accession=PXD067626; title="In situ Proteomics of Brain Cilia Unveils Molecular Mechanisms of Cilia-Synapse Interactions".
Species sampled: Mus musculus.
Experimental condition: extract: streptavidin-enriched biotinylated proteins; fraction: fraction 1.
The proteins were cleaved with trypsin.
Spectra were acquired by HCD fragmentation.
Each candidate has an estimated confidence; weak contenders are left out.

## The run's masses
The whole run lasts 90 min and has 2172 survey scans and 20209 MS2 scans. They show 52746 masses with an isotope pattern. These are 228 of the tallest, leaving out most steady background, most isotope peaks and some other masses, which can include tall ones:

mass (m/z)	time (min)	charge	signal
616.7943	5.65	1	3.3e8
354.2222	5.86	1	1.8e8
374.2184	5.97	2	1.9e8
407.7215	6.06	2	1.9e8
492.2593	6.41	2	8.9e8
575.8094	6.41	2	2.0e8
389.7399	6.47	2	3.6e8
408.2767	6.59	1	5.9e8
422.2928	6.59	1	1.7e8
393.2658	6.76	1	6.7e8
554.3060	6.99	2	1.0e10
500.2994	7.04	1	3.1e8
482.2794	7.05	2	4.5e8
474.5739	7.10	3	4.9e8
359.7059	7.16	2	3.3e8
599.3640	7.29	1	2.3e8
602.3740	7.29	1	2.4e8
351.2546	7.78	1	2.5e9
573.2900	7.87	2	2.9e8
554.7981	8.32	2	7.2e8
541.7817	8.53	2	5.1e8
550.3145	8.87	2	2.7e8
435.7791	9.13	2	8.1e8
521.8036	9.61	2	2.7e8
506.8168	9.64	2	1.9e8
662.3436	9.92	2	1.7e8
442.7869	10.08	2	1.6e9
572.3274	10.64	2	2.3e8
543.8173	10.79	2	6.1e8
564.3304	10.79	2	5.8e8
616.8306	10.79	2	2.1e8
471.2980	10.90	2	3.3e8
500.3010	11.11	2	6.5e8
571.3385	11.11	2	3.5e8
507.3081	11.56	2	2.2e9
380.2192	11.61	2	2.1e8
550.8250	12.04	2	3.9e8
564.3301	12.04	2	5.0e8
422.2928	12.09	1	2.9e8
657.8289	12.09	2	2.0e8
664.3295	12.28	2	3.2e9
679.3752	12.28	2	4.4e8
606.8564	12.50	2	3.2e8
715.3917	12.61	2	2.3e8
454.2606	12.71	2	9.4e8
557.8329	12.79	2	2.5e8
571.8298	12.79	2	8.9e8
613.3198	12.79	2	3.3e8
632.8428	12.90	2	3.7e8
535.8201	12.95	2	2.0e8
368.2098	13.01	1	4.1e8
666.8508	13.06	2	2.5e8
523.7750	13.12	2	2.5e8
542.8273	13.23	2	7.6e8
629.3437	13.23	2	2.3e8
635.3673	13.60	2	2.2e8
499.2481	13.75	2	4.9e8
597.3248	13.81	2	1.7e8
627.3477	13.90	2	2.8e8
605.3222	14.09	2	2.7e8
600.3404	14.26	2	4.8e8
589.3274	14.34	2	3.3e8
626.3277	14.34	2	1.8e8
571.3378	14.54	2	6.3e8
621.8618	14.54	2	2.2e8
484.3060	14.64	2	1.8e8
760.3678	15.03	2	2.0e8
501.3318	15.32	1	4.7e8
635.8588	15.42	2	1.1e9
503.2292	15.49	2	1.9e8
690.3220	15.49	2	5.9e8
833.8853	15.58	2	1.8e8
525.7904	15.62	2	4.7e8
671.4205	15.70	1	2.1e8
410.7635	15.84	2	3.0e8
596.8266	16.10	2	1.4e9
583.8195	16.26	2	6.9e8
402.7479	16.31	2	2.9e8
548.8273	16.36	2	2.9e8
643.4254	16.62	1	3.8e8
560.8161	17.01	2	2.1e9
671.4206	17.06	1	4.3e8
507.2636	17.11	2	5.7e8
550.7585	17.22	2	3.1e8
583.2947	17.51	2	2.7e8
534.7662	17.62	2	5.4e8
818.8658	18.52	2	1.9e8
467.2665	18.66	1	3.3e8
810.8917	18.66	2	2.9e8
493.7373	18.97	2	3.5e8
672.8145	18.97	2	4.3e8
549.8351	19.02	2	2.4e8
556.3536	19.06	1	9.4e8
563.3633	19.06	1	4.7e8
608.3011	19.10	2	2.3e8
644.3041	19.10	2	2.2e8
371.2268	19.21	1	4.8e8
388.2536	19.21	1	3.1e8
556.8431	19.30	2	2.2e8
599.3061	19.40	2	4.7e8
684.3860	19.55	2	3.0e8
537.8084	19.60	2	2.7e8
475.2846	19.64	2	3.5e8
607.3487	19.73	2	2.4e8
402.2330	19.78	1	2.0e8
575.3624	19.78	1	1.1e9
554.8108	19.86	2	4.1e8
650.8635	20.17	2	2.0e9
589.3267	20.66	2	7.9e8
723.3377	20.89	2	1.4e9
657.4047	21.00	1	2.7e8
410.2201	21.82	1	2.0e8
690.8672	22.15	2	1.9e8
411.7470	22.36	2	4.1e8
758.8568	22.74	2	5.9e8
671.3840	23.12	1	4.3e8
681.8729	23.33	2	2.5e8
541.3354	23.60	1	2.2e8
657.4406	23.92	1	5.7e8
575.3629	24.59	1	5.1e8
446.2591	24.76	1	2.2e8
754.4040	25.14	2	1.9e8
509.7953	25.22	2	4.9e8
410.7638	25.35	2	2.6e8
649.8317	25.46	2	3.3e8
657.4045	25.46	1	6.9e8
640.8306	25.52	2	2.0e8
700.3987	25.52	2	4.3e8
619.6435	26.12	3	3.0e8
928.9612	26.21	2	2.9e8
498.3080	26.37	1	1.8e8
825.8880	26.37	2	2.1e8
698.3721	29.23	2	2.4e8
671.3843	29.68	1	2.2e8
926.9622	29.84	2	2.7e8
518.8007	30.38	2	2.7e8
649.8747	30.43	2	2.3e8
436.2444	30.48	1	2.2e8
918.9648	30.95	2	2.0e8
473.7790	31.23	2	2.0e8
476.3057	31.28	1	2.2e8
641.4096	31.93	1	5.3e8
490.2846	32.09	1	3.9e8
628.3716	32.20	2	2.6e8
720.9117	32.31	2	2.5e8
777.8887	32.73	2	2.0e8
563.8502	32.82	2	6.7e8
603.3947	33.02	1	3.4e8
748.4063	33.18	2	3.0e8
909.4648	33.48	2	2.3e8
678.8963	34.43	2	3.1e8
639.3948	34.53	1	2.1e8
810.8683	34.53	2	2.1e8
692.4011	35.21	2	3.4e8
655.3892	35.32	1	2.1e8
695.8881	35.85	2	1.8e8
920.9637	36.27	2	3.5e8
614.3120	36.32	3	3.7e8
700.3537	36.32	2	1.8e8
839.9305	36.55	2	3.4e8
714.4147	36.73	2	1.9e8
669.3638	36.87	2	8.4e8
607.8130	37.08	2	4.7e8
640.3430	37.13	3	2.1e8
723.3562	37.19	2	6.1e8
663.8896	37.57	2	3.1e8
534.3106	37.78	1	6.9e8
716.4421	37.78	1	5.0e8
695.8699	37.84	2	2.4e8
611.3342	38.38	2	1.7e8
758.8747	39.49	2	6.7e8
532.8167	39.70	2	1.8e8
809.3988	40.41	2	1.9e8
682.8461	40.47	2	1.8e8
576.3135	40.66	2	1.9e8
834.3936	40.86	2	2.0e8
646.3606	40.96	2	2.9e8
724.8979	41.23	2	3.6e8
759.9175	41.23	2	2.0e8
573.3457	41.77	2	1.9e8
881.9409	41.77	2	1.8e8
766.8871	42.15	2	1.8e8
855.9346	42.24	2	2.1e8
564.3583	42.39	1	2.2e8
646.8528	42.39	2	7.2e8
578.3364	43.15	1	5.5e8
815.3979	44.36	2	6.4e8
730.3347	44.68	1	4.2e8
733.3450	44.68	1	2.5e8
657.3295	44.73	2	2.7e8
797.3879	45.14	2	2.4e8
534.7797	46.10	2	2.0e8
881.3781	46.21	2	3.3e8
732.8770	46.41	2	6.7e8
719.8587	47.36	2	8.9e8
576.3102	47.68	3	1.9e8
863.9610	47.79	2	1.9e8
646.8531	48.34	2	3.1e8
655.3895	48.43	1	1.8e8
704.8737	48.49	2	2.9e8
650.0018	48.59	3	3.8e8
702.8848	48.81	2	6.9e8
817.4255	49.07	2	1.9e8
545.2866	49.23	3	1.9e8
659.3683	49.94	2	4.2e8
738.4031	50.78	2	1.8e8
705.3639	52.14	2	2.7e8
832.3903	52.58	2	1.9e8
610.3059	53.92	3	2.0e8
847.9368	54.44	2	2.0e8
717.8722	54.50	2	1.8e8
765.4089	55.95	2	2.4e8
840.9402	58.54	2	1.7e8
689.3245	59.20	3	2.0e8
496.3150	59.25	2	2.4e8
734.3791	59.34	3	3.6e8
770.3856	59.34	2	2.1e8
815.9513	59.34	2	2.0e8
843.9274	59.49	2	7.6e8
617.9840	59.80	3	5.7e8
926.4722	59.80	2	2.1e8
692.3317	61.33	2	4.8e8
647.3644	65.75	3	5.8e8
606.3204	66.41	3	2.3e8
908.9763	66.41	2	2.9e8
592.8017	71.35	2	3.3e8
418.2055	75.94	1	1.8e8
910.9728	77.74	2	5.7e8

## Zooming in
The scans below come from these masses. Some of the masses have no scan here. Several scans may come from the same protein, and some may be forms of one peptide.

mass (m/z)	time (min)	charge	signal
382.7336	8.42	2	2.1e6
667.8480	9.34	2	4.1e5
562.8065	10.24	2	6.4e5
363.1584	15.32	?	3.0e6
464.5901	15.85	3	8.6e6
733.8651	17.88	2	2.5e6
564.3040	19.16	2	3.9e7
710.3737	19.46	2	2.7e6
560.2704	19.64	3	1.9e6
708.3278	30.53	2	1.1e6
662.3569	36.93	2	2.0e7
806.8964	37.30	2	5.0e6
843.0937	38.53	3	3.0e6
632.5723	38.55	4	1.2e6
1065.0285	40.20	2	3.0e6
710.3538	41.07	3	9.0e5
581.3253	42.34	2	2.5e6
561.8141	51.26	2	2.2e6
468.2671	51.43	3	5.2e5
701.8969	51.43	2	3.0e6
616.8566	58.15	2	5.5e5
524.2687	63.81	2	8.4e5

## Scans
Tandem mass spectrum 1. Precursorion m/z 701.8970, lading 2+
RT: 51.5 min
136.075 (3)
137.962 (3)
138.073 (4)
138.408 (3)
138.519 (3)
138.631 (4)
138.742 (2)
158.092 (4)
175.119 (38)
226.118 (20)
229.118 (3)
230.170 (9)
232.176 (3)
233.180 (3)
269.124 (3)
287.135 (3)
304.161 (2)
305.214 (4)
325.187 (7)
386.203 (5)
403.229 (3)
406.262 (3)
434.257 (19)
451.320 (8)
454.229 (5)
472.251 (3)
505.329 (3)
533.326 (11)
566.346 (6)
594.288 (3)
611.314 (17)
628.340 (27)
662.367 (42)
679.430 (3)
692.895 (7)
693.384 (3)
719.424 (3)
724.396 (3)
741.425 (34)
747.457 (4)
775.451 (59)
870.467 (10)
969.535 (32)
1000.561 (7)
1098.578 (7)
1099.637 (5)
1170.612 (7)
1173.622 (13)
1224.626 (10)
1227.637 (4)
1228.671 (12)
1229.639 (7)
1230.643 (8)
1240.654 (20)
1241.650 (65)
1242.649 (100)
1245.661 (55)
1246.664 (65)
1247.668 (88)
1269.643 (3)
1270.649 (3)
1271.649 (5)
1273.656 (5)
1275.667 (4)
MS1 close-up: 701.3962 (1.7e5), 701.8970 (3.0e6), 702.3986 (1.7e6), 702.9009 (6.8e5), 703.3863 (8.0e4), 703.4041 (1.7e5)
Proposed sequence: [TMTpro]-EVEIPQVER - 99%
Protein: Major facilitator superfamily domain-containing protein 6 (Mfsd6, Q8CBH5)
Fragment annotation: {"175.12": "y1", "304.16": "y2", "403.23": "y3", "628.34": "y5", "741.43": "y6", "870.47": "y7", "969.54": "y8", "434.26": "b1", "533.33": "b2", "662.37": "b3", "775.45": "b4", "1000.56": "b6", "1099.64": "b7", "1228.67": "b8", "158.09": "y1-NH3", "287.14": "y2-NH3", "386.20": "y3-NH3", "611.31": "y5-NH3", "724.40": "y6-NH3", "406.26": "a1", "505.33": "a2", "747.46": "a4", "692.90": "prec-H2O 2+", "693.38": "prec-NH3 2+", "325.19": "int. PQV", "454.23": "int. PQVE", "305.21": "cleaved tag"}

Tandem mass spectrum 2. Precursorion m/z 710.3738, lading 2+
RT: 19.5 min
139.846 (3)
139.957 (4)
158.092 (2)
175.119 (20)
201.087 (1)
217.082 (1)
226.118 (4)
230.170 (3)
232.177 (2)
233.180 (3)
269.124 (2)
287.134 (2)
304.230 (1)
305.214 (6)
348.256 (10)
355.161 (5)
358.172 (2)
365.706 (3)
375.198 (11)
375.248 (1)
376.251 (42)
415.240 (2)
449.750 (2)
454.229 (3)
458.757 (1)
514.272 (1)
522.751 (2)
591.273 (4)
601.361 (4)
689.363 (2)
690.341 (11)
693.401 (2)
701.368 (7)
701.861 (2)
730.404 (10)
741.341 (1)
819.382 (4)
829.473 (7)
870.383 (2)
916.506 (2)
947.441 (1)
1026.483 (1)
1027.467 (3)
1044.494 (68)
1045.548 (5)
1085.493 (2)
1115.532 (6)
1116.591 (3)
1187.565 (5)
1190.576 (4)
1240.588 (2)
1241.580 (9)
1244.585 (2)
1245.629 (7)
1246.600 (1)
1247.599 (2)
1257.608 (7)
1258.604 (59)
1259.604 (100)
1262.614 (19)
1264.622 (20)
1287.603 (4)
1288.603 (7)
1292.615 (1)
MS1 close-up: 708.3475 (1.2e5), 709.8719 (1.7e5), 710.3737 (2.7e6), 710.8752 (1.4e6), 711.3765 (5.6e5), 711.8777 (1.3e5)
Proposed sequence: [TMTpro]-APQEVSEAER - 99%
Protein: Midasin (Mdn1, A2ANY6)
Fragment annotation: {"175.12": "y1", "375.20": "y3", "591.27": "y5", "690.34": "y6", "819.38": "y7", "947.44": "y8", "1044.49": "y9", "522.75": "y9 2+", "376.25": "b1", "601.36": "b3", "730.40": "b4", "829.47": "b5", "916.51": "b6", "1045.55": "b7", "1116.59": "b8", "1245.63": "b9", "158.09": "y1-NH3", "287.13": "y2-NH3", "358.17": "y3-NH3", "1026.48": "y9-H2O", "1027.47": "y9-NH3", "348.26": "a1", "701.37": "prec-H2O 2+", "701.86": "prec-NH3 2+", "201.09": "int. EA", "217.08": "int. SE", "226.12": "int. PQ", "355.16": "int. PQE", "454.23": "int. PQEV", "305.21": "cleaved tag"}

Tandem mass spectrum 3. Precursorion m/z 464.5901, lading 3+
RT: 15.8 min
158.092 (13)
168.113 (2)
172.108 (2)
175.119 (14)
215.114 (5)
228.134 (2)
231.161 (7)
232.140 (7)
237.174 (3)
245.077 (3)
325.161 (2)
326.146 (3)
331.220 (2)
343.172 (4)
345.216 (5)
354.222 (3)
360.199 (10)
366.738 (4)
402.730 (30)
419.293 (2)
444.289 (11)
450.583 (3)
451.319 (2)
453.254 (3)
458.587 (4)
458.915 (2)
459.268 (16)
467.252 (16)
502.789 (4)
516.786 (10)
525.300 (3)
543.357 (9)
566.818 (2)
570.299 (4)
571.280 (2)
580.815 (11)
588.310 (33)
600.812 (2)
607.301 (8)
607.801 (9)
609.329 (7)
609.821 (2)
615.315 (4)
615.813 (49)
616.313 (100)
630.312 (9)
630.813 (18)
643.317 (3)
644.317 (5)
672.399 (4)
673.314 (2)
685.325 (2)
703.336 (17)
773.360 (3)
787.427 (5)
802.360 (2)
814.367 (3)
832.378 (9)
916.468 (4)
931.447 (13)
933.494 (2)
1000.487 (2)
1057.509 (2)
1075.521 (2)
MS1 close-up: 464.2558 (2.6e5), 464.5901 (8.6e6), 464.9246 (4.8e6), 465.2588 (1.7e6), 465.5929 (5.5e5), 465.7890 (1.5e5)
Proposed sequence: [TMTpro]-RVEDEVQGR - 99%
Protein: WD repeat-containing protein 81 (Wdr81, Q5ND34)
Fragment annotation: {"175.12": "y1", "232.14": "y2", "360.20": "y3", "459.27": "y4", "588.31": "y5", "703.34": "y6", "832.38": "y7", "931.45": "y8", "231.16": "b1 2+", "345.22": "b3 2+", "402.73": "b4 2+", "933.49": "b5", "467.25": "b5 2+", "516.79": "b6 2+", "580.82": "b7 2+", "609.33": "b8 2+", "158.09": "y1-NH3", "215.11": "y2-NH3", "343.17": "y3-NH3", "570.30": "y5-H2O", "571.28": "y5-NH3", "685.33": "y6-H2O", "814.37": "y7-H2O", "543.36": "b2-NH3", "672.40": "b3-NH3", "787.43": "b4-NH3", "916.47": "b5-NH3", "600.81": "b8-NH3 2+", "458.59": "prec-H2O 3+", "458.92": "prec-NH3 3+", "228.13": "int. VQ", "245.08": "int. ED"}

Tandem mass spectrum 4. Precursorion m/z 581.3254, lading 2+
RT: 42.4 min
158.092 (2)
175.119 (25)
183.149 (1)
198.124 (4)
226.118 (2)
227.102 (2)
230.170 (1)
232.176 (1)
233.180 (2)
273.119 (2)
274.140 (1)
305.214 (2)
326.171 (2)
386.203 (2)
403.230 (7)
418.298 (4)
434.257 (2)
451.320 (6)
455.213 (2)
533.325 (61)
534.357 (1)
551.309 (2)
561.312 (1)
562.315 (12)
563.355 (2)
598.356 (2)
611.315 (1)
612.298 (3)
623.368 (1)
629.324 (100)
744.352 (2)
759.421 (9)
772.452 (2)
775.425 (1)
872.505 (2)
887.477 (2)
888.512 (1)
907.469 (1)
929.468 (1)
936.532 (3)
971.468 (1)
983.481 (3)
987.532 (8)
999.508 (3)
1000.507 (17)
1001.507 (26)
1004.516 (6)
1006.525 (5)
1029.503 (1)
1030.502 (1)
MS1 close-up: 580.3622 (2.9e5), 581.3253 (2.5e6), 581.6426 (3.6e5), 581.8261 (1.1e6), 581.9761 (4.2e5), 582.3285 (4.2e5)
Proposed sequence: [TMTpro]-LDPELDR - 98%
Protein: Chromodomain helicase DNA binding protein 3 (Chd3, B1AR17)
Fragment annotation: {"175.12": "y1", "403.23": "y3", "629.32": "y5", "744.35": "y6", "418.30": "b1", "533.33": "b2", "759.42": "b4", "872.51": "b5", "987.53": "b6", "158.09": "y1-NH3", "273.12": "y2-NH3", "386.20": "y3-NH3", "611.32": "y5-H2O", "612.30": "y5-NH3", "227.10": "int. PE", "455.21": "int. DPEL", "305.21": "cleaved tag"}

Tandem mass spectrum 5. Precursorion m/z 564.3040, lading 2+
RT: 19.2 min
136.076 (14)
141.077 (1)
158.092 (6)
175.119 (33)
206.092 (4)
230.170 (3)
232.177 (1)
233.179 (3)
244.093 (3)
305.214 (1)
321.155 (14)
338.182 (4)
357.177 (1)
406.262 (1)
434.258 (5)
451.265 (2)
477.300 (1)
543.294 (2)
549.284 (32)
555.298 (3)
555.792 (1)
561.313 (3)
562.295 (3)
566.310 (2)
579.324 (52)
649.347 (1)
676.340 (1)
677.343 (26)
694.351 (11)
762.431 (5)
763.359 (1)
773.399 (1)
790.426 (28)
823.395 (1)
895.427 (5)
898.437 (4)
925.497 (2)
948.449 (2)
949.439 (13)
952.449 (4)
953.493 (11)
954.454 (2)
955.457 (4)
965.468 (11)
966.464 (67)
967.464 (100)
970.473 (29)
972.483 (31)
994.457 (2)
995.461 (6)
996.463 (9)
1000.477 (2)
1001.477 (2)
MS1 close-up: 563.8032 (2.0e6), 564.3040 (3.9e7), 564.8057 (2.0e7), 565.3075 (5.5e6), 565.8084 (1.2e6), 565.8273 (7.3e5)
Proposed sequence: [TMTpro]-EDAGIYR - 95%
Protein: Neural cell adhesion molecule 2 (Ncam2, O35136)
Fragment annotation: {"175.12": "y1", "338.18": "y2", "451.27": "y3", "579.32": "y5", "694.35": "y6", "434.26": "b1", "549.28": "b2", "677.34": "b4", "790.43": "b5", "953.49": "b6", "158.09": "y1-NH3", "321.16": "y2-NH3", "562.30": "y5-NH3", "676.34": "y6-H2O", "406.26": "a1", "649.35": "a4", "762.43": "a5", "925.50": "a6", "555.30": "prec-H2O 2+", "555.79": "prec-NH3 2+", "244.09": "int. DAG", "357.18": "int. DAGI", "136.08": "Imm-Y", "305.21": "cleaved tag"}

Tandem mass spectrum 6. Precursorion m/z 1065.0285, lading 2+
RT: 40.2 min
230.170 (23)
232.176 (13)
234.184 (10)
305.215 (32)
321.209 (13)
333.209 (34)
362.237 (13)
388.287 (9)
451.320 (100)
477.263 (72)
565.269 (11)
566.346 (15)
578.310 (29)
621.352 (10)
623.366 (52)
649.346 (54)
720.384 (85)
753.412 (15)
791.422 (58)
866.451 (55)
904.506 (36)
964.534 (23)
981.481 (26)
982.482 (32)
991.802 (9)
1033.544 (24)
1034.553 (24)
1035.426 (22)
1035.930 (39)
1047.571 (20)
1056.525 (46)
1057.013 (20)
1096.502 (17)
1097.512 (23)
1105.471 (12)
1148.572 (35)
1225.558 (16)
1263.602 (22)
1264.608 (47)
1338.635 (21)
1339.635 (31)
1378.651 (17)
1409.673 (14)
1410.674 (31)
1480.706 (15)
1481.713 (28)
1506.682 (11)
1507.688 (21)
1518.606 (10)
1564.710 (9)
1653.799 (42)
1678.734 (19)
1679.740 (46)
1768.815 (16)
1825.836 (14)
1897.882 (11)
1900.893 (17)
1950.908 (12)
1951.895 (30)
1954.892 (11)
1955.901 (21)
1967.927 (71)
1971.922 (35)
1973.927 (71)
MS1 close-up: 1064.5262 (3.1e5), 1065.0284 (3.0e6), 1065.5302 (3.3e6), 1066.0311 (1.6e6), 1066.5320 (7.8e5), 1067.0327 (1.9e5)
Proposed sequence: [TMTpro]-GDTAAALEDDNEGDK[TMTpro] - 99%
Protein: Eukaryotic translation initiation factor 5B (Eif5b, Q05D44)
Fragment annotation: {"451.32": "y1", "566.35": "y2", "623.37": "y3", "866.45": "y5", "981.48": "y6", "1096.50": "y7", "1225.56": "y8", "1338.64": "y9", "1409.67": "y10", "1480.71": "y11", "362.24": "b1", "477.26": "b2", "578.31": "b3", "649.35": "b4", "720.38": "b5", "791.42": "b6", "904.51": "b7", "1033.54": "b8", "1148.57": "b9", "1263.60": "b10", "1506.68": "b12", "1678.73": "b14", "621.35": "a4", "305.22": "cleaved tag", "982.48": "y6 iso1", "1034.55": "b8 iso1", "1097.51": "y7 iso1", "1339.64": "y9 iso1"}

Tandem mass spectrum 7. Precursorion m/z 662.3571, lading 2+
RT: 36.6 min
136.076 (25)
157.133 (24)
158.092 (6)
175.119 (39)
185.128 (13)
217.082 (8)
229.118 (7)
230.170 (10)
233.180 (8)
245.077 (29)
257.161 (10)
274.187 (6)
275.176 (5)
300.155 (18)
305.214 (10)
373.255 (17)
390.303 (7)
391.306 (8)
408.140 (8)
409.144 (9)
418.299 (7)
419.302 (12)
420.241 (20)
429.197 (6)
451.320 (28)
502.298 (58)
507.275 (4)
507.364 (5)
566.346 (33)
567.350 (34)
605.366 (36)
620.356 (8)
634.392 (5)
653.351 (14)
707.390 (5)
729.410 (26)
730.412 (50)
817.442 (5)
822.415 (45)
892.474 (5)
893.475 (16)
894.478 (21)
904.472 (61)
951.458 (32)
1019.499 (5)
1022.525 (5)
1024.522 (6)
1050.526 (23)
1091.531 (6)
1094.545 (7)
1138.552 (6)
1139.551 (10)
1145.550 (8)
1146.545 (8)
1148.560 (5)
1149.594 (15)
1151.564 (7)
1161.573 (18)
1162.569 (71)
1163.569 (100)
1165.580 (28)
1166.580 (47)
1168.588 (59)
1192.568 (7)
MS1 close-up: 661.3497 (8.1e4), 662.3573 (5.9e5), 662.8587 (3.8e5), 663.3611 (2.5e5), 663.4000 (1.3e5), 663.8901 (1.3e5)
Proposed sequence: [TMTpro]-DSLSDEVVR - 99%
Protein: Hydroxysteroid dehydrogenase-like protein 2 (Hsdl2, Q2TPA8)
Fragment annotation: {"175.12": "y1", "274.19": "y2", "373.26": "y3", "502.30": "y4", "817.44": "y7", "904.47": "y8", "420.24": "b1", "507.28": "b2", "620.36": "b3", "707.39": "b4", "822.42": "b5", "951.46": "b6", "1050.53": "b7", "1149.59": "b8", "158.09": "y1-NH3", "257.16": "y2-NH3", "1022.53": "a7", "653.35": "prec-H2O 2+", "305.21": "cleaved tag"}

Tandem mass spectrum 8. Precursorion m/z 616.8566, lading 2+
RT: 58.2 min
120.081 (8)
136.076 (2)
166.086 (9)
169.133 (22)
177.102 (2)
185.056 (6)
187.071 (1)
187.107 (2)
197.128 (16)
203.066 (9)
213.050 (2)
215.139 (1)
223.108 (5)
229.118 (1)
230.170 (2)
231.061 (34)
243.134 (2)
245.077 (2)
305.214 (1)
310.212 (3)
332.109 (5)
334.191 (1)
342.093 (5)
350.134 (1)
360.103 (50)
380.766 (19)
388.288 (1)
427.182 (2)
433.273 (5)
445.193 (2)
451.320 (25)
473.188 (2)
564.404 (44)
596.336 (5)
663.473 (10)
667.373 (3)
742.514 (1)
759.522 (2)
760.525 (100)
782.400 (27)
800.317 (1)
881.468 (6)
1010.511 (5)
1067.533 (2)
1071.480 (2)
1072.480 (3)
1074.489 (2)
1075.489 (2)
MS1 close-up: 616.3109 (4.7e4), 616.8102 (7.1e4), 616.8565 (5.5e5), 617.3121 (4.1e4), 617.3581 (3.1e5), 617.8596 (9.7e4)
Proposed sequence: DDEIPVLK[TMTpro] - 99%
Protein: Eukaryotic translation initiation factor 5B (Eif5b, Q05D44)
Fragment annotation: {"451.32": "y1", "564.40": "y2", "663.47": "y3", "760.53": "y4", "380.77": "y4 2+", "231.06": "b2", "360.10": "b3", "473.19": "b4", "782.40": "b7", "742.51": "y4-H2O", "213.05": "b2-H2O", "342.09": "b3-H2O", "203.07": "a2", "332.11": "a3", "445.19": "a4", "169.13": "int. PV-CO", "197.13": "int. PV", "215.14": "int. EI-CO", "243.13": "int. EI", "245.08": "int. DE", "310.21": "int. IPV", "305.21": "cleaved tag"}

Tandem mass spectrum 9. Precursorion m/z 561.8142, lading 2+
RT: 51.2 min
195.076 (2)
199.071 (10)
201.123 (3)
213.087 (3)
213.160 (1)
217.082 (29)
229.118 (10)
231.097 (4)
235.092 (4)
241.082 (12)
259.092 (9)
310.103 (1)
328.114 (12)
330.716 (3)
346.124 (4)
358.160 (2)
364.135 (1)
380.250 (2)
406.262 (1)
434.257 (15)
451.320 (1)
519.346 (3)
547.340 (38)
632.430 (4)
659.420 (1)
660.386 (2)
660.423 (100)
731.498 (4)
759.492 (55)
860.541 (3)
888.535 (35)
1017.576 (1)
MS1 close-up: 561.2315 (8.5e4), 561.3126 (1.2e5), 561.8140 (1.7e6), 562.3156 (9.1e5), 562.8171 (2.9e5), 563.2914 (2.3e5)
Proposed sequence: [TMTpro]-EILVEES - 99%
Protein: Serine/threonine-protein phosphatase 4 catalytic subunit (Ppp4c, P97470)
Fragment annotation: {"235.09": "y2", "364.14": "y3", "434.26": "b1", "547.34": "b2", "660.42": "b3", "759.49": "b4", "888.54": "b5", "1017.58": "b6", "217.08": "y2-H2O", "346.12": "y3-H2O", "406.26": "a1", "519.35": "a2", "632.43": "a3", "731.50": "a4", "860.54": "a5", "201.12": "int. VE-CO", "213.16": "int. LV", "229.12": "int. VE", "231.10": "int. EE-CO", "241.08": "int. EE-H2O", "259.09": "int. EE", "358.16": "int. VEE"}

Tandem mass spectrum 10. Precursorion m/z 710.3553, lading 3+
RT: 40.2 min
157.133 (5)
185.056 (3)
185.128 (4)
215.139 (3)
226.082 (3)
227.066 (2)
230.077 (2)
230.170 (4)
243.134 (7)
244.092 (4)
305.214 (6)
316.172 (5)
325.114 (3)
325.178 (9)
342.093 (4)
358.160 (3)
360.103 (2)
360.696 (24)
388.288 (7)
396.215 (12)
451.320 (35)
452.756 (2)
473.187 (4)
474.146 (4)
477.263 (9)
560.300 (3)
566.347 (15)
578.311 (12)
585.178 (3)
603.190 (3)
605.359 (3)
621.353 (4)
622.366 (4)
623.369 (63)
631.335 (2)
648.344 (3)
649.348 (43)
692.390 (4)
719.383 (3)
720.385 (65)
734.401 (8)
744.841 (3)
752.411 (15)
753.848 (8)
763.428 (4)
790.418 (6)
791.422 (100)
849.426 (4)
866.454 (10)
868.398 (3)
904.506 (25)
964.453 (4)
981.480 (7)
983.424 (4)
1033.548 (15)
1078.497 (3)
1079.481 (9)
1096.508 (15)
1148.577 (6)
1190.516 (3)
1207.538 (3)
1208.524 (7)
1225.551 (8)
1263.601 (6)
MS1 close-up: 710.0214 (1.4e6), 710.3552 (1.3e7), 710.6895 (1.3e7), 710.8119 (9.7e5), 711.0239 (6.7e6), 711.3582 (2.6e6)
Same neutral mass as scan 6, in a different charge state and at about the same time. Recurring here: that scan's b10, y1, y2, y3, y5, y6, y7 and y8.
Proposed sequence: [TMTpro]-GDTAAALEDDNEGDK[TMTpro] - 99%
Protein: Eukaryotic translation initiation factor 5B (Eif5b, Q05D44)
Fragment annotation: {"451.32": "y1", "566.35": "y2", "623.37": "y3", "752.41": "y4", "866.45": "y5", "981.48": "y6", "1096.51": "y7", "1225.55": "y8", "477.26": "b2", "578.31": "b3", "649.35": "b4", "720.39": "b5", "791.42": "b6", "904.51": "b7", "1033.55": "b8", "1148.58": "b9", "1263.60": "b10", "605.36": "y3-H2O", "734.40": "y4-H2O", "849.43": "y5-NH3", "964.45": "y6-NH3", "1078.50": "y7-H2O", "1079.48": "y7-NH3", "1207.54": "y8-H2O", "1208.52": "y8-NH3", "560.30": "b3-H2O", "631.34": "b4-H2O", "621.35": "a4", "692.39": "a5", "763.43": "a6", "157.13": "int. AL-CO", "185.13": "int. AL", "215.14": "int. LE-CO", "226.08": "int. NE-H2O", "230.08": "int. DN", "243.13": "int. LE", "244.09": "int. NE", "342.09": "int. EDD-H2O", "358.16": "int. LED", "360.10": "int. EDD", "473.19": "int. LEDD", "474.15": "int. EDDN", "305.21": "cleaved tag"}

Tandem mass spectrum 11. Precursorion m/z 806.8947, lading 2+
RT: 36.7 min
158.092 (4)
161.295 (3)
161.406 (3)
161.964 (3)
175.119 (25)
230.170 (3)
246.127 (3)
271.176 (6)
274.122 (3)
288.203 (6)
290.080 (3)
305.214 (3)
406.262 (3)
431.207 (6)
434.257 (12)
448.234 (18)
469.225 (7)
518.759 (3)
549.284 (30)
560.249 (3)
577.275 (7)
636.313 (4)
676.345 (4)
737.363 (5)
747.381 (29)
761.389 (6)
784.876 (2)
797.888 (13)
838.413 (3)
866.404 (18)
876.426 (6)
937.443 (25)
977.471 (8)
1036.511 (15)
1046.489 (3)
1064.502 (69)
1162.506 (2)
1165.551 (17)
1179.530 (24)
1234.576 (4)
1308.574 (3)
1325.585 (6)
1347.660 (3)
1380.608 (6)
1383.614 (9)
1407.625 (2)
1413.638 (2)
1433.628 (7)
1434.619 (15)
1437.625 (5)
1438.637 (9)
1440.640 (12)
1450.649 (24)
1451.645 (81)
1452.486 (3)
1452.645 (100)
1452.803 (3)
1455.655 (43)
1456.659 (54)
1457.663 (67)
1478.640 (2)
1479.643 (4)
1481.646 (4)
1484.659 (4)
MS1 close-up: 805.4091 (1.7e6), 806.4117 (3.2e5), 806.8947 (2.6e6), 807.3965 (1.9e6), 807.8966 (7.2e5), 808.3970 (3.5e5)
Proposed sequence: [TMTpro]-EDSTEAVEC[Carbamidomethyl]LR - 99%
Protein: Neuroligin-2 (Nlgn2, Q69ZK9)
Fragment annotation: {"175.12": "y1", "288.20": "y2", "448.23": "y3", "577.28": "y4", "676.35": "y5", "747.38": "y6", "876.43": "y7", "977.47": "y8", "1064.50": "y9", "1179.53": "y10", "434.26": "b1", "549.28": "b2", "636.31": "b3", "737.36": "b4", "866.40": "b5", "937.44": "b6", "1036.51": "b7", "1165.55": "b8", "1325.59": "b9", "158.09": "y1-NH3", "271.18": "y2-NH3", "431.21": "y3-NH3", "560.25": "y4-NH3", "1046.49": "y9-H2O", "1162.51": "y10-NH3", "406.26": "a1", "838.41": "a5", "797.89": "prec-H2O 2+", "246.13": "int. C[Carbamidomethyl]L-CO", "274.12": "int. C[Carbamidomethyl]L", "290.08": "int. EC[Carbamidomethyl]", "305.21": "cleaved tag"}

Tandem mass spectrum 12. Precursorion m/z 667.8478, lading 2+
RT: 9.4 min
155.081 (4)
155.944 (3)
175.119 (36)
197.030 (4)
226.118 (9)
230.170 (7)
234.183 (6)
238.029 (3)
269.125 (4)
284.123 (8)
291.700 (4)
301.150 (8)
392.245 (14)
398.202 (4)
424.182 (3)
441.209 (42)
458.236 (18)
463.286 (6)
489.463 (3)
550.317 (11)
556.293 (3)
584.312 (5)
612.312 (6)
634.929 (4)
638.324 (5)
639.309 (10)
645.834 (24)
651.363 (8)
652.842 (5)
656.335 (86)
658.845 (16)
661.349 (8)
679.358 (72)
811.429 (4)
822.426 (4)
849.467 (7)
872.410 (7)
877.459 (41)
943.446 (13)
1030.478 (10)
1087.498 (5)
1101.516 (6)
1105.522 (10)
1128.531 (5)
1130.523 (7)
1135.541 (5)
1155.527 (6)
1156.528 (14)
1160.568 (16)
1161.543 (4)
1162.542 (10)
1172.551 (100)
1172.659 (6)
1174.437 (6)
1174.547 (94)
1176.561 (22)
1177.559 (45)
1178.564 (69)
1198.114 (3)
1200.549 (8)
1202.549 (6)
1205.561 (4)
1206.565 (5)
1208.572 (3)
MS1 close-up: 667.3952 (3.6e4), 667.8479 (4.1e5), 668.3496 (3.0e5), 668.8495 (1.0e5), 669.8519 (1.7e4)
Proposed sequence: [TMTpro]-SASEPTPGER - 85%
Protein: Chromodomain helicase DNA binding protein 3 (Chd3, B1AR17)
Fragment annotation: {"175.12": "y1", "458.24": "y4", "656.34": "y6", "872.41": "y8", "943.45": "y9", "392.25": "b1", "463.29": "b2", "550.32": "b3", "679.36": "b4", "877.46": "b6", "1160.57": "b9", "441.21": "y4-NH3", "638.32": "y6-H2O", "639.31": "y6-NH3", "661.35": "b4-H2O", "651.36": "a4", "849.47": "a6", "658.85": "prec-H2O 2+", "155.08": "int. PG", "284.12": "int. PGE"}

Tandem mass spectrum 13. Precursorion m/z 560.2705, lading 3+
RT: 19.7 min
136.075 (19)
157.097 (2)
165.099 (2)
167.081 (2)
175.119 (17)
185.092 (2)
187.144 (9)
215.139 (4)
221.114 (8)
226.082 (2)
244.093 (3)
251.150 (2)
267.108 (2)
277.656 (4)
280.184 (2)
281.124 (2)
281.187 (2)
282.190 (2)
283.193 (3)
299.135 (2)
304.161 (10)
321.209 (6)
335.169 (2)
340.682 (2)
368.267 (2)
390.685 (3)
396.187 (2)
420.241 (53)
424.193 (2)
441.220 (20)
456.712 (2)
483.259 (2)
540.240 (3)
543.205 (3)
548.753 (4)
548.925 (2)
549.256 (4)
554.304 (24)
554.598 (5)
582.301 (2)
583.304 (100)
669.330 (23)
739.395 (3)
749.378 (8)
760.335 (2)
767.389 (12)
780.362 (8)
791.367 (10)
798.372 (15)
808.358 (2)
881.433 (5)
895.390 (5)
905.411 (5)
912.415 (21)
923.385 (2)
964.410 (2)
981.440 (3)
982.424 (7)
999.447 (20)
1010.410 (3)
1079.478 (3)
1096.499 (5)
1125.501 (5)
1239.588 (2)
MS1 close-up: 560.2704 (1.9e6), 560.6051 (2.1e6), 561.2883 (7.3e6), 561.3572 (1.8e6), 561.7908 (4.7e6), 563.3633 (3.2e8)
Proposed sequence: [TMTpro]-DYPSNEDLHER - 99%
Protein: Tuberin (Tsc2, Q61037)
Fragment annotation: {"175.12": "y1", "304.16": "y2", "441.22": "y3", "221.11": "y3 2+", "554.30": "y4", "277.66": "y4 2+", "669.33": "y5", "335.17": "y5 2+", "798.37": "y6", "912.42": "y7", "456.71": "y7 2+", "999.45": "y8", "1096.50": "y9", "548.75": "y9 2+", "420.24": "b1", "583.30": "b2", "767.39": "b4", "881.43": "b5", "1125.50": "b7", "424.19": "y3-NH3", "780.36": "y6-H2O", "390.69": "y6-H2O 2+", "895.39": "y7-NH3", "981.44": "y8-H2O", "982.42": "y8-NH3", "1079.48": "y9-NH3", "540.24": "y9-NH3 2+", "749.38": "b4-H2O", "739.40": "a4", "554.60": "prec-NH3 3+", "157.10": "int. PS-CO", "167.08": "int. PS-H2O", "185.09": "int. PS", "226.08": "int. NE-H2O", "244.09": "int. NE", "251.15": "int. LH", "267.11": "int. HE", "281.12": "int. PSN-H2O", "299.14": "int. PSN", "543.21": "int. PSNED", "136.08": "Imm-Y", "549.26": "y9 2+ iso1"}

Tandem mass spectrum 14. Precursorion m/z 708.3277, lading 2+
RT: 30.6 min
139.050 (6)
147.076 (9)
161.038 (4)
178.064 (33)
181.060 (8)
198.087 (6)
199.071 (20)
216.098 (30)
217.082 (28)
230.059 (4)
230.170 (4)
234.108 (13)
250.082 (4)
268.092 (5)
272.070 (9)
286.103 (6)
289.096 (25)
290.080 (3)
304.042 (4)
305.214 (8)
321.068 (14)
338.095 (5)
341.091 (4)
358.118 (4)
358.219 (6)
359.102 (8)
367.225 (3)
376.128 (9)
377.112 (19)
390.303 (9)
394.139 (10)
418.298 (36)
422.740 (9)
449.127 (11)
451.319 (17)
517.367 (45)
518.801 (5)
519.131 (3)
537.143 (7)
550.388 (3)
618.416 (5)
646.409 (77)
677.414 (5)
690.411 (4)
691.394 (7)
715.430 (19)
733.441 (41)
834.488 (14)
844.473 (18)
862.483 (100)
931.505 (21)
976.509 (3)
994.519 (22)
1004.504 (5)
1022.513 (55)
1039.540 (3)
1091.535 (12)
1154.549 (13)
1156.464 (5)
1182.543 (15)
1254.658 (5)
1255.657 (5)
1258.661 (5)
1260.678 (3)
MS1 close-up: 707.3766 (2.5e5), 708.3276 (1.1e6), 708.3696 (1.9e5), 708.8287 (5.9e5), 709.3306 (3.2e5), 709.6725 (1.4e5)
Proposed sequence: [TMTpro]-LVESEC[Carbamidomethyl]C[Carbamidomethyl]QS - 99%
Protein: Thioredoxin domain-containing protein 17 (Txndc17, Q9CQM5)
Fragment annotation: {"234.11": "y2", "394.14": "y3", "418.30": "b1", "517.37": "b2", "646.41": "b3", "733.44": "b4", "862.48": "b5", "1022.51": "b6", "1182.54": "b7", "216.10": "y2-H2O", "217.08": "y2-NH3", "376.13": "y3-H2O", "377.11": "y3-NH3", "537.14": "y4-NH3", "715.43": "b4-H2O", "844.47": "b5-H2O", "1004.50": "b6-H2O", "390.30": "a1", "618.42": "a3", "834.49": "a5", "994.52": "a6", "1154.55": "a7", "272.07": "int. EC[Carbamidomethyl]-H2O", "289.10": "int. C[Carbamidomethyl]Q", "290.08": "int. EC[Carbamidomethyl]", "321.07": "int. C[Carbamidomethyl]C[Carbamidomethyl]", "449.13": "int. C[Carbamidomethyl]C[Carbamidomethyl]Q", "305.21": "cleaved tag"}

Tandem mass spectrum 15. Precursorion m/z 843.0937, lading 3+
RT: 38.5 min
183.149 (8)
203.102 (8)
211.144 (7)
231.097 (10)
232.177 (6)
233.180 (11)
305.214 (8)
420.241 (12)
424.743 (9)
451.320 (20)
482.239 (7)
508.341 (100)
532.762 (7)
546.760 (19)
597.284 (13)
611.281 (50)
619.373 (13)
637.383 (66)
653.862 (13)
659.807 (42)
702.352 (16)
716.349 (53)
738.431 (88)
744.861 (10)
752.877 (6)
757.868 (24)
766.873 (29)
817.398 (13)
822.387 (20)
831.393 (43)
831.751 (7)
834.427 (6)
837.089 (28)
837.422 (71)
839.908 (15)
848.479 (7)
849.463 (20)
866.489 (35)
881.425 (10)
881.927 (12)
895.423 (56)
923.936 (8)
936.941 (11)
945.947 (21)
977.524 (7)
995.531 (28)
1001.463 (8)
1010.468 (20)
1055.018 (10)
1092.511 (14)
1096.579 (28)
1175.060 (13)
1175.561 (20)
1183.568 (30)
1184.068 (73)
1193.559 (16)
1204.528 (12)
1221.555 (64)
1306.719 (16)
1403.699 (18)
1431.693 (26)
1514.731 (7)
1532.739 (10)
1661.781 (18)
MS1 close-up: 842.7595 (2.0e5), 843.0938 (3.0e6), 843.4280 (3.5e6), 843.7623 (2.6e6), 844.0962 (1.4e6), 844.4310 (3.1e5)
Proposed sequence: [TMTpro]-DREEEEEPLTEQTEGK[TMTpro] - 99%
Protein: WD repeat-containing protein 81 (Wdr81, Q5ND34)
Fragment annotation: {"451.32": "y1", "508.34": "y2", "637.38": "y3", "738.43": "y4", "866.49": "y5", "995.53": "y6", "1096.58": "y7", "1306.72": "y9", "653.86": "y9 2+", "420.24": "b1", "834.43": "b4", "482.24": "b5 2+", "1092.51": "b6", "546.76": "b6 2+", "1221.56": "b7", "611.28": "b7 2+", "659.81": "b8 2+", "1431.69": "b9", "716.35": "b9 2+", "1532.74": "b10", "766.87": "b10 2+", "1661.78": "b11", "831.39": "b11 2+", "895.42": "b12 2+", "945.95": "b13 2+", "1010.47": "b14 2+", "619.37": "y3-H2O", "848.48": "y5-H2O", "849.46": "y5-NH3", "424.74": "y5-H2O 2+", "977.52": "y6-H2O", "817.40": "b4-NH3", "1204.53": "b7-NH3", "1514.73": "b10-H2O", "757.87": "b10-H2O 2+", "822.39": "b11-H2O 2+", "936.94": "b13-H2O 2+", "1001.46": "b14-H2O 2+", "1193.56": "a7", "1403.70": "a9", "837.09": "prec-H2O 3+", "837.42": "prec-NH3 3+", "183.15": "int. PL-CO", "203.10": "int. TE-CO", "211.14": "int. PL", "231.10": "int. TE", "305.21": "cleaved tag"}

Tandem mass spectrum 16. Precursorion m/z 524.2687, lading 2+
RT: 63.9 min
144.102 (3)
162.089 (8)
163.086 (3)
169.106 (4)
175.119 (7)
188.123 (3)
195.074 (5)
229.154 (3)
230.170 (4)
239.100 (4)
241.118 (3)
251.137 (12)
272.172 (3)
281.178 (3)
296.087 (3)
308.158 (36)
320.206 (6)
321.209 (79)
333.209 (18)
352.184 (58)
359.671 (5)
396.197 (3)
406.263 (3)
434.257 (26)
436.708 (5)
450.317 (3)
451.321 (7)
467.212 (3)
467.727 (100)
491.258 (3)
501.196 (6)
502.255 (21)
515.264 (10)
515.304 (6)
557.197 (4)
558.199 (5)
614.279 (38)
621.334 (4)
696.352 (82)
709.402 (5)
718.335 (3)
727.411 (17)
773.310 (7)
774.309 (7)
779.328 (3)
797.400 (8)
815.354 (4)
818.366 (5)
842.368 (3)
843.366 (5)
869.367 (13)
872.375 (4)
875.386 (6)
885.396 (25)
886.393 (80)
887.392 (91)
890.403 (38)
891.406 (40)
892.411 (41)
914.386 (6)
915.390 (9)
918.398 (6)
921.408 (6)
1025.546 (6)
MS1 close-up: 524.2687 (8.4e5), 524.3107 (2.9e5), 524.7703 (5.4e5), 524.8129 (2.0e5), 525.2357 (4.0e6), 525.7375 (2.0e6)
Proposed sequence: unknown

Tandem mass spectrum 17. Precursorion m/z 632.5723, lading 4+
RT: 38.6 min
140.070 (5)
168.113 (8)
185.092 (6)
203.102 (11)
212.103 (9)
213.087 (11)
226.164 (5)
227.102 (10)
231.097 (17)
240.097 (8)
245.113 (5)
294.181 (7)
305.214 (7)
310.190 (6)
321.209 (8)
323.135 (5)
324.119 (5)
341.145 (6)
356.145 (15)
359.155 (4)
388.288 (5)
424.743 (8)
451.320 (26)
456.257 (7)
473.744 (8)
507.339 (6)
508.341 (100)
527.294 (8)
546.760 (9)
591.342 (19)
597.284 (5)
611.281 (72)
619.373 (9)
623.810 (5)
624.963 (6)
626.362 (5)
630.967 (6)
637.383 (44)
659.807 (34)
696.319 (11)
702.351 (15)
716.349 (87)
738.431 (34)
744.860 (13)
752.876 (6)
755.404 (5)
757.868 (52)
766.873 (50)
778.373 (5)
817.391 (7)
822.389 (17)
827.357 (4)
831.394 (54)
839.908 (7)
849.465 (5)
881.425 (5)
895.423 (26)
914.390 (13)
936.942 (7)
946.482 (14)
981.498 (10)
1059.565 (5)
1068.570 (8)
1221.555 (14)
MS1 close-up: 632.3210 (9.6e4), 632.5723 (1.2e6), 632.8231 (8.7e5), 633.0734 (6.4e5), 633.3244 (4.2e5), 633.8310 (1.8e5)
The same neutral mass as scan 15, at another charge and at about the same time. Shared peaks include scan 15's b9 2+, b10 2+, b11 2+, b12 2+, y1, y2, y3 and y4.
Proposed sequence: [TMTpro]-DREEEEEPLTEQTEGK[TMTpro] - 99%
Protein: WD repeat-containing protein 81 (Wdr81, Q5ND34)
Fragment annotation: {"451.32": "y1", "226.16": "y1 2+", "508.34": "y2", "637.38": "y3", "738.43": "y4", "546.76": "b6 2+", "1221.56": "b7", "611.28": "b7 2+", "659.81": "b8 2+", "716.35": "b9 2+", "766.87": "b10 2+", "831.39": "b11 2+", "895.42": "b12 2+", "619.37": "y3-H2O", "310.19": "y3-H2O 2+", "849.47": "y5-NH3", "424.74": "y5-H2O 2+", "757.87": "b10-H2O 2+", "822.39": "b11-H2O 2+", "936.94": "b13-H2O 2+", "203.10": "int. TE-CO", "213.09": "int. TE-H2O", "227.10": "int. EP", "231.10": "int. TE", "341.15": "int. TEQ-H2O", "356.15": "int. EEP", "359.16": "int. TEQ", "305.21": "cleaved tag"}

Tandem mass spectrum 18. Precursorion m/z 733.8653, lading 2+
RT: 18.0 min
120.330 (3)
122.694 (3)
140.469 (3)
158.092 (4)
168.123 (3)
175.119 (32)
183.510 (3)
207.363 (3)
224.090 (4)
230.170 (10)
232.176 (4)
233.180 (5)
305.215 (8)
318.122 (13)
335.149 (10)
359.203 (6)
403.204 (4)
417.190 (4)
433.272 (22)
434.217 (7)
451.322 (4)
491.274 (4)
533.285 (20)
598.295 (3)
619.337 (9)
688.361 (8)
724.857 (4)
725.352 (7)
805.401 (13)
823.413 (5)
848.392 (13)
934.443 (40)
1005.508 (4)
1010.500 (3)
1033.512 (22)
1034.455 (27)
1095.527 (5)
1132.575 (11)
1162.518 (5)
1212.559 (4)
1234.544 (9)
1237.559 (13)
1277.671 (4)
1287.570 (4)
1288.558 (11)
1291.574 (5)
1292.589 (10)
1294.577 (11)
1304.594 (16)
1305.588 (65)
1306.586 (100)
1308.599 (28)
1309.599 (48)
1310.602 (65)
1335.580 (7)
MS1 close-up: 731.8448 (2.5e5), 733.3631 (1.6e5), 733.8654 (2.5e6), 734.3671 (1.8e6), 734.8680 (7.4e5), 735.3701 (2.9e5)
Proposed sequence: [TMTpro]-QGEDAEVVC[Carbamidomethyl]R - 99%
Protein: Neural cell adhesion molecule 2 (Ncam2, O35136)
Fragment annotation: {"175.12": "y1", "335.15": "y2", "434.22": "y3", "533.29": "y4", "848.39": "y7", "1034.46": "y9", "433.27": "b1", "619.34": "b3", "805.40": "b5", "934.44": "b6", "1033.51": "b7", "1132.58": "b8", "158.09": "y1-NH3", "318.12": "y2-NH3", "417.19": "y3-NH3", "724.86": "prec-H2O 2+", "725.35": "prec-NH3 2+", "305.22": "cleaved tag"}

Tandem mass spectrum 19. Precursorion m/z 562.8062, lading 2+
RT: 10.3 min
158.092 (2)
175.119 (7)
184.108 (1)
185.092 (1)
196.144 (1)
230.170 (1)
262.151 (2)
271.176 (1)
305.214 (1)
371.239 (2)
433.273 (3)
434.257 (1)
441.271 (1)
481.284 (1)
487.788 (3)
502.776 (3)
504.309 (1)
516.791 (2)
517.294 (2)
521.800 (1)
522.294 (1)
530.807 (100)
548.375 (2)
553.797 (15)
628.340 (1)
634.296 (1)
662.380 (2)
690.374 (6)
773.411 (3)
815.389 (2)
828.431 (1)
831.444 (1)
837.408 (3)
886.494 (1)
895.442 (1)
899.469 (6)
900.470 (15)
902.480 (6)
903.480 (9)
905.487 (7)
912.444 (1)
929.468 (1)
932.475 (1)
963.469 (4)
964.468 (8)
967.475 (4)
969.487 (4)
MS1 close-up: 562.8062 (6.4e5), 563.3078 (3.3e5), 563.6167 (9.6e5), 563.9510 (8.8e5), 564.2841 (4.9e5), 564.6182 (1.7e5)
Proposed sequence: [TMTpro]-QAGEM[Oxidation]IR - 98%
Protein: Inositol monophosphatase 1 (Impa1, O55023)
Fragment annotation: {"175.12": "y1", "433.27": "b1", "504.31": "b2", "690.37": "b4", "837.41": "b5", "158.09": "y1-NH3", "271.18": "y2-NH3", "371.24": "y3-CH4SO", "628.34": "y6-CH4SO", "773.41": "b5-CH4SO", "886.49": "b6-CH4SO", "932.48": "b6-H2O", "662.38": "a4", "530.81": "prec-CH4SO 2+", "553.80": "prec-H2O 2+", "305.21": "cleaved tag"}

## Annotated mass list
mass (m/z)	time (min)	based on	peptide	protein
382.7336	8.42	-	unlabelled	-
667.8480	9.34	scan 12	[TMTpro]-SASEPTPGER	Chd3
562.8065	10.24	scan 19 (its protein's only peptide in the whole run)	[TMTpro]-QAGEM[Oxidation]IR	Impa1 (rests on one peptide)
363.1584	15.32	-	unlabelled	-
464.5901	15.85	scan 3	[TMTpro]-RVEDEVQGR	Wdr81
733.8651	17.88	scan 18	[TMTpro]-QGEDAEVVC[Carbamidomethyl]R	Ncam2
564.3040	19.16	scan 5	[TMTpro]-EDAGIYR	Ncam2
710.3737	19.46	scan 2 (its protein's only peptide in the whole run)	[TMTpro]-APQEVSEAER	Mdn1 (rests on one peptide)
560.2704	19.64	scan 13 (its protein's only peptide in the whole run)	[TMTpro]-DYPSNEDLHER	Tsc2 (rests on one peptide)
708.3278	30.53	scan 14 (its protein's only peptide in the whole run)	[TMTpro]-LVESEC[Carbamidomethyl]C[Carbamidomethyl]QS	Txndc17 (rests on one peptide)
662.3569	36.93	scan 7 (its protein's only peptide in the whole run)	[TMTpro]-DSLSDEVVR	Hsdl2 (rests on one peptide)
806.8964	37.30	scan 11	[TMTpro]-EDSTEAVEC[Carbamidomethyl]LR	Nlgn2
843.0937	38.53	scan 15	[TMTpro]-DREEEEEPLTEQTEGK[TMTpro]	Wdr81
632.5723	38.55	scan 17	[TMTpro]-DREEEEEPLTEQTEGK[TMTpro]	Wdr81
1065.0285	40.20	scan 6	[TMTpro]-GDTAAALEDDNEGDK[TMTpro]	Eif5b
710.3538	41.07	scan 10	[TMTpro]-GDTAAALEDDNEGDK[TMTpro]	Eif5b
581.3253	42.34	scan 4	[TMTpro]-LDPELDR	Chd3
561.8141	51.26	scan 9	[TMTpro]-EILVEES	Ppp4c
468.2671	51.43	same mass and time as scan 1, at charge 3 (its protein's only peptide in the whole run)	[TMTpro]-EVEIPQVER	Mfsd6 (rests on one peptide)
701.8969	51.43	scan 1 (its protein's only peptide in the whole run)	[TMTpro]-EVEIPQVER	Mfsd6 (rests on one peptide)
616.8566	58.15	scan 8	DDEIPVLK[TMTpro]	Eif5b
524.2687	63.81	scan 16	unlabelled	-

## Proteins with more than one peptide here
- Scans 3, 15 and 17: 2 peptides of WD repeat-containing protein 81 (Wdr81, Q5ND34). These scans cover residues 887-895 and 1194-1209 of its 1934 residues.
- Scans 4 and 12: 2 peptides of Chromodomain helicase DNA binding protein 3 (Chd3, B1AR17). These scans cover residues 459-465 and 1693-1702 of its 2055 residues.
- Scans 5 and 18: 2 peptides of Neural cell adhesion molecule 2 (Ncam2, O35136). These scans cover residues 86-92 and 128-137 of its 837 residues.
- Scans 6, 8 and 10: 2 peptides of Eukaryotic translation initiation factor 5B (Eif5b, Q05D44). These scans cover residues 298-312 and 949-956 of its 1216 residues.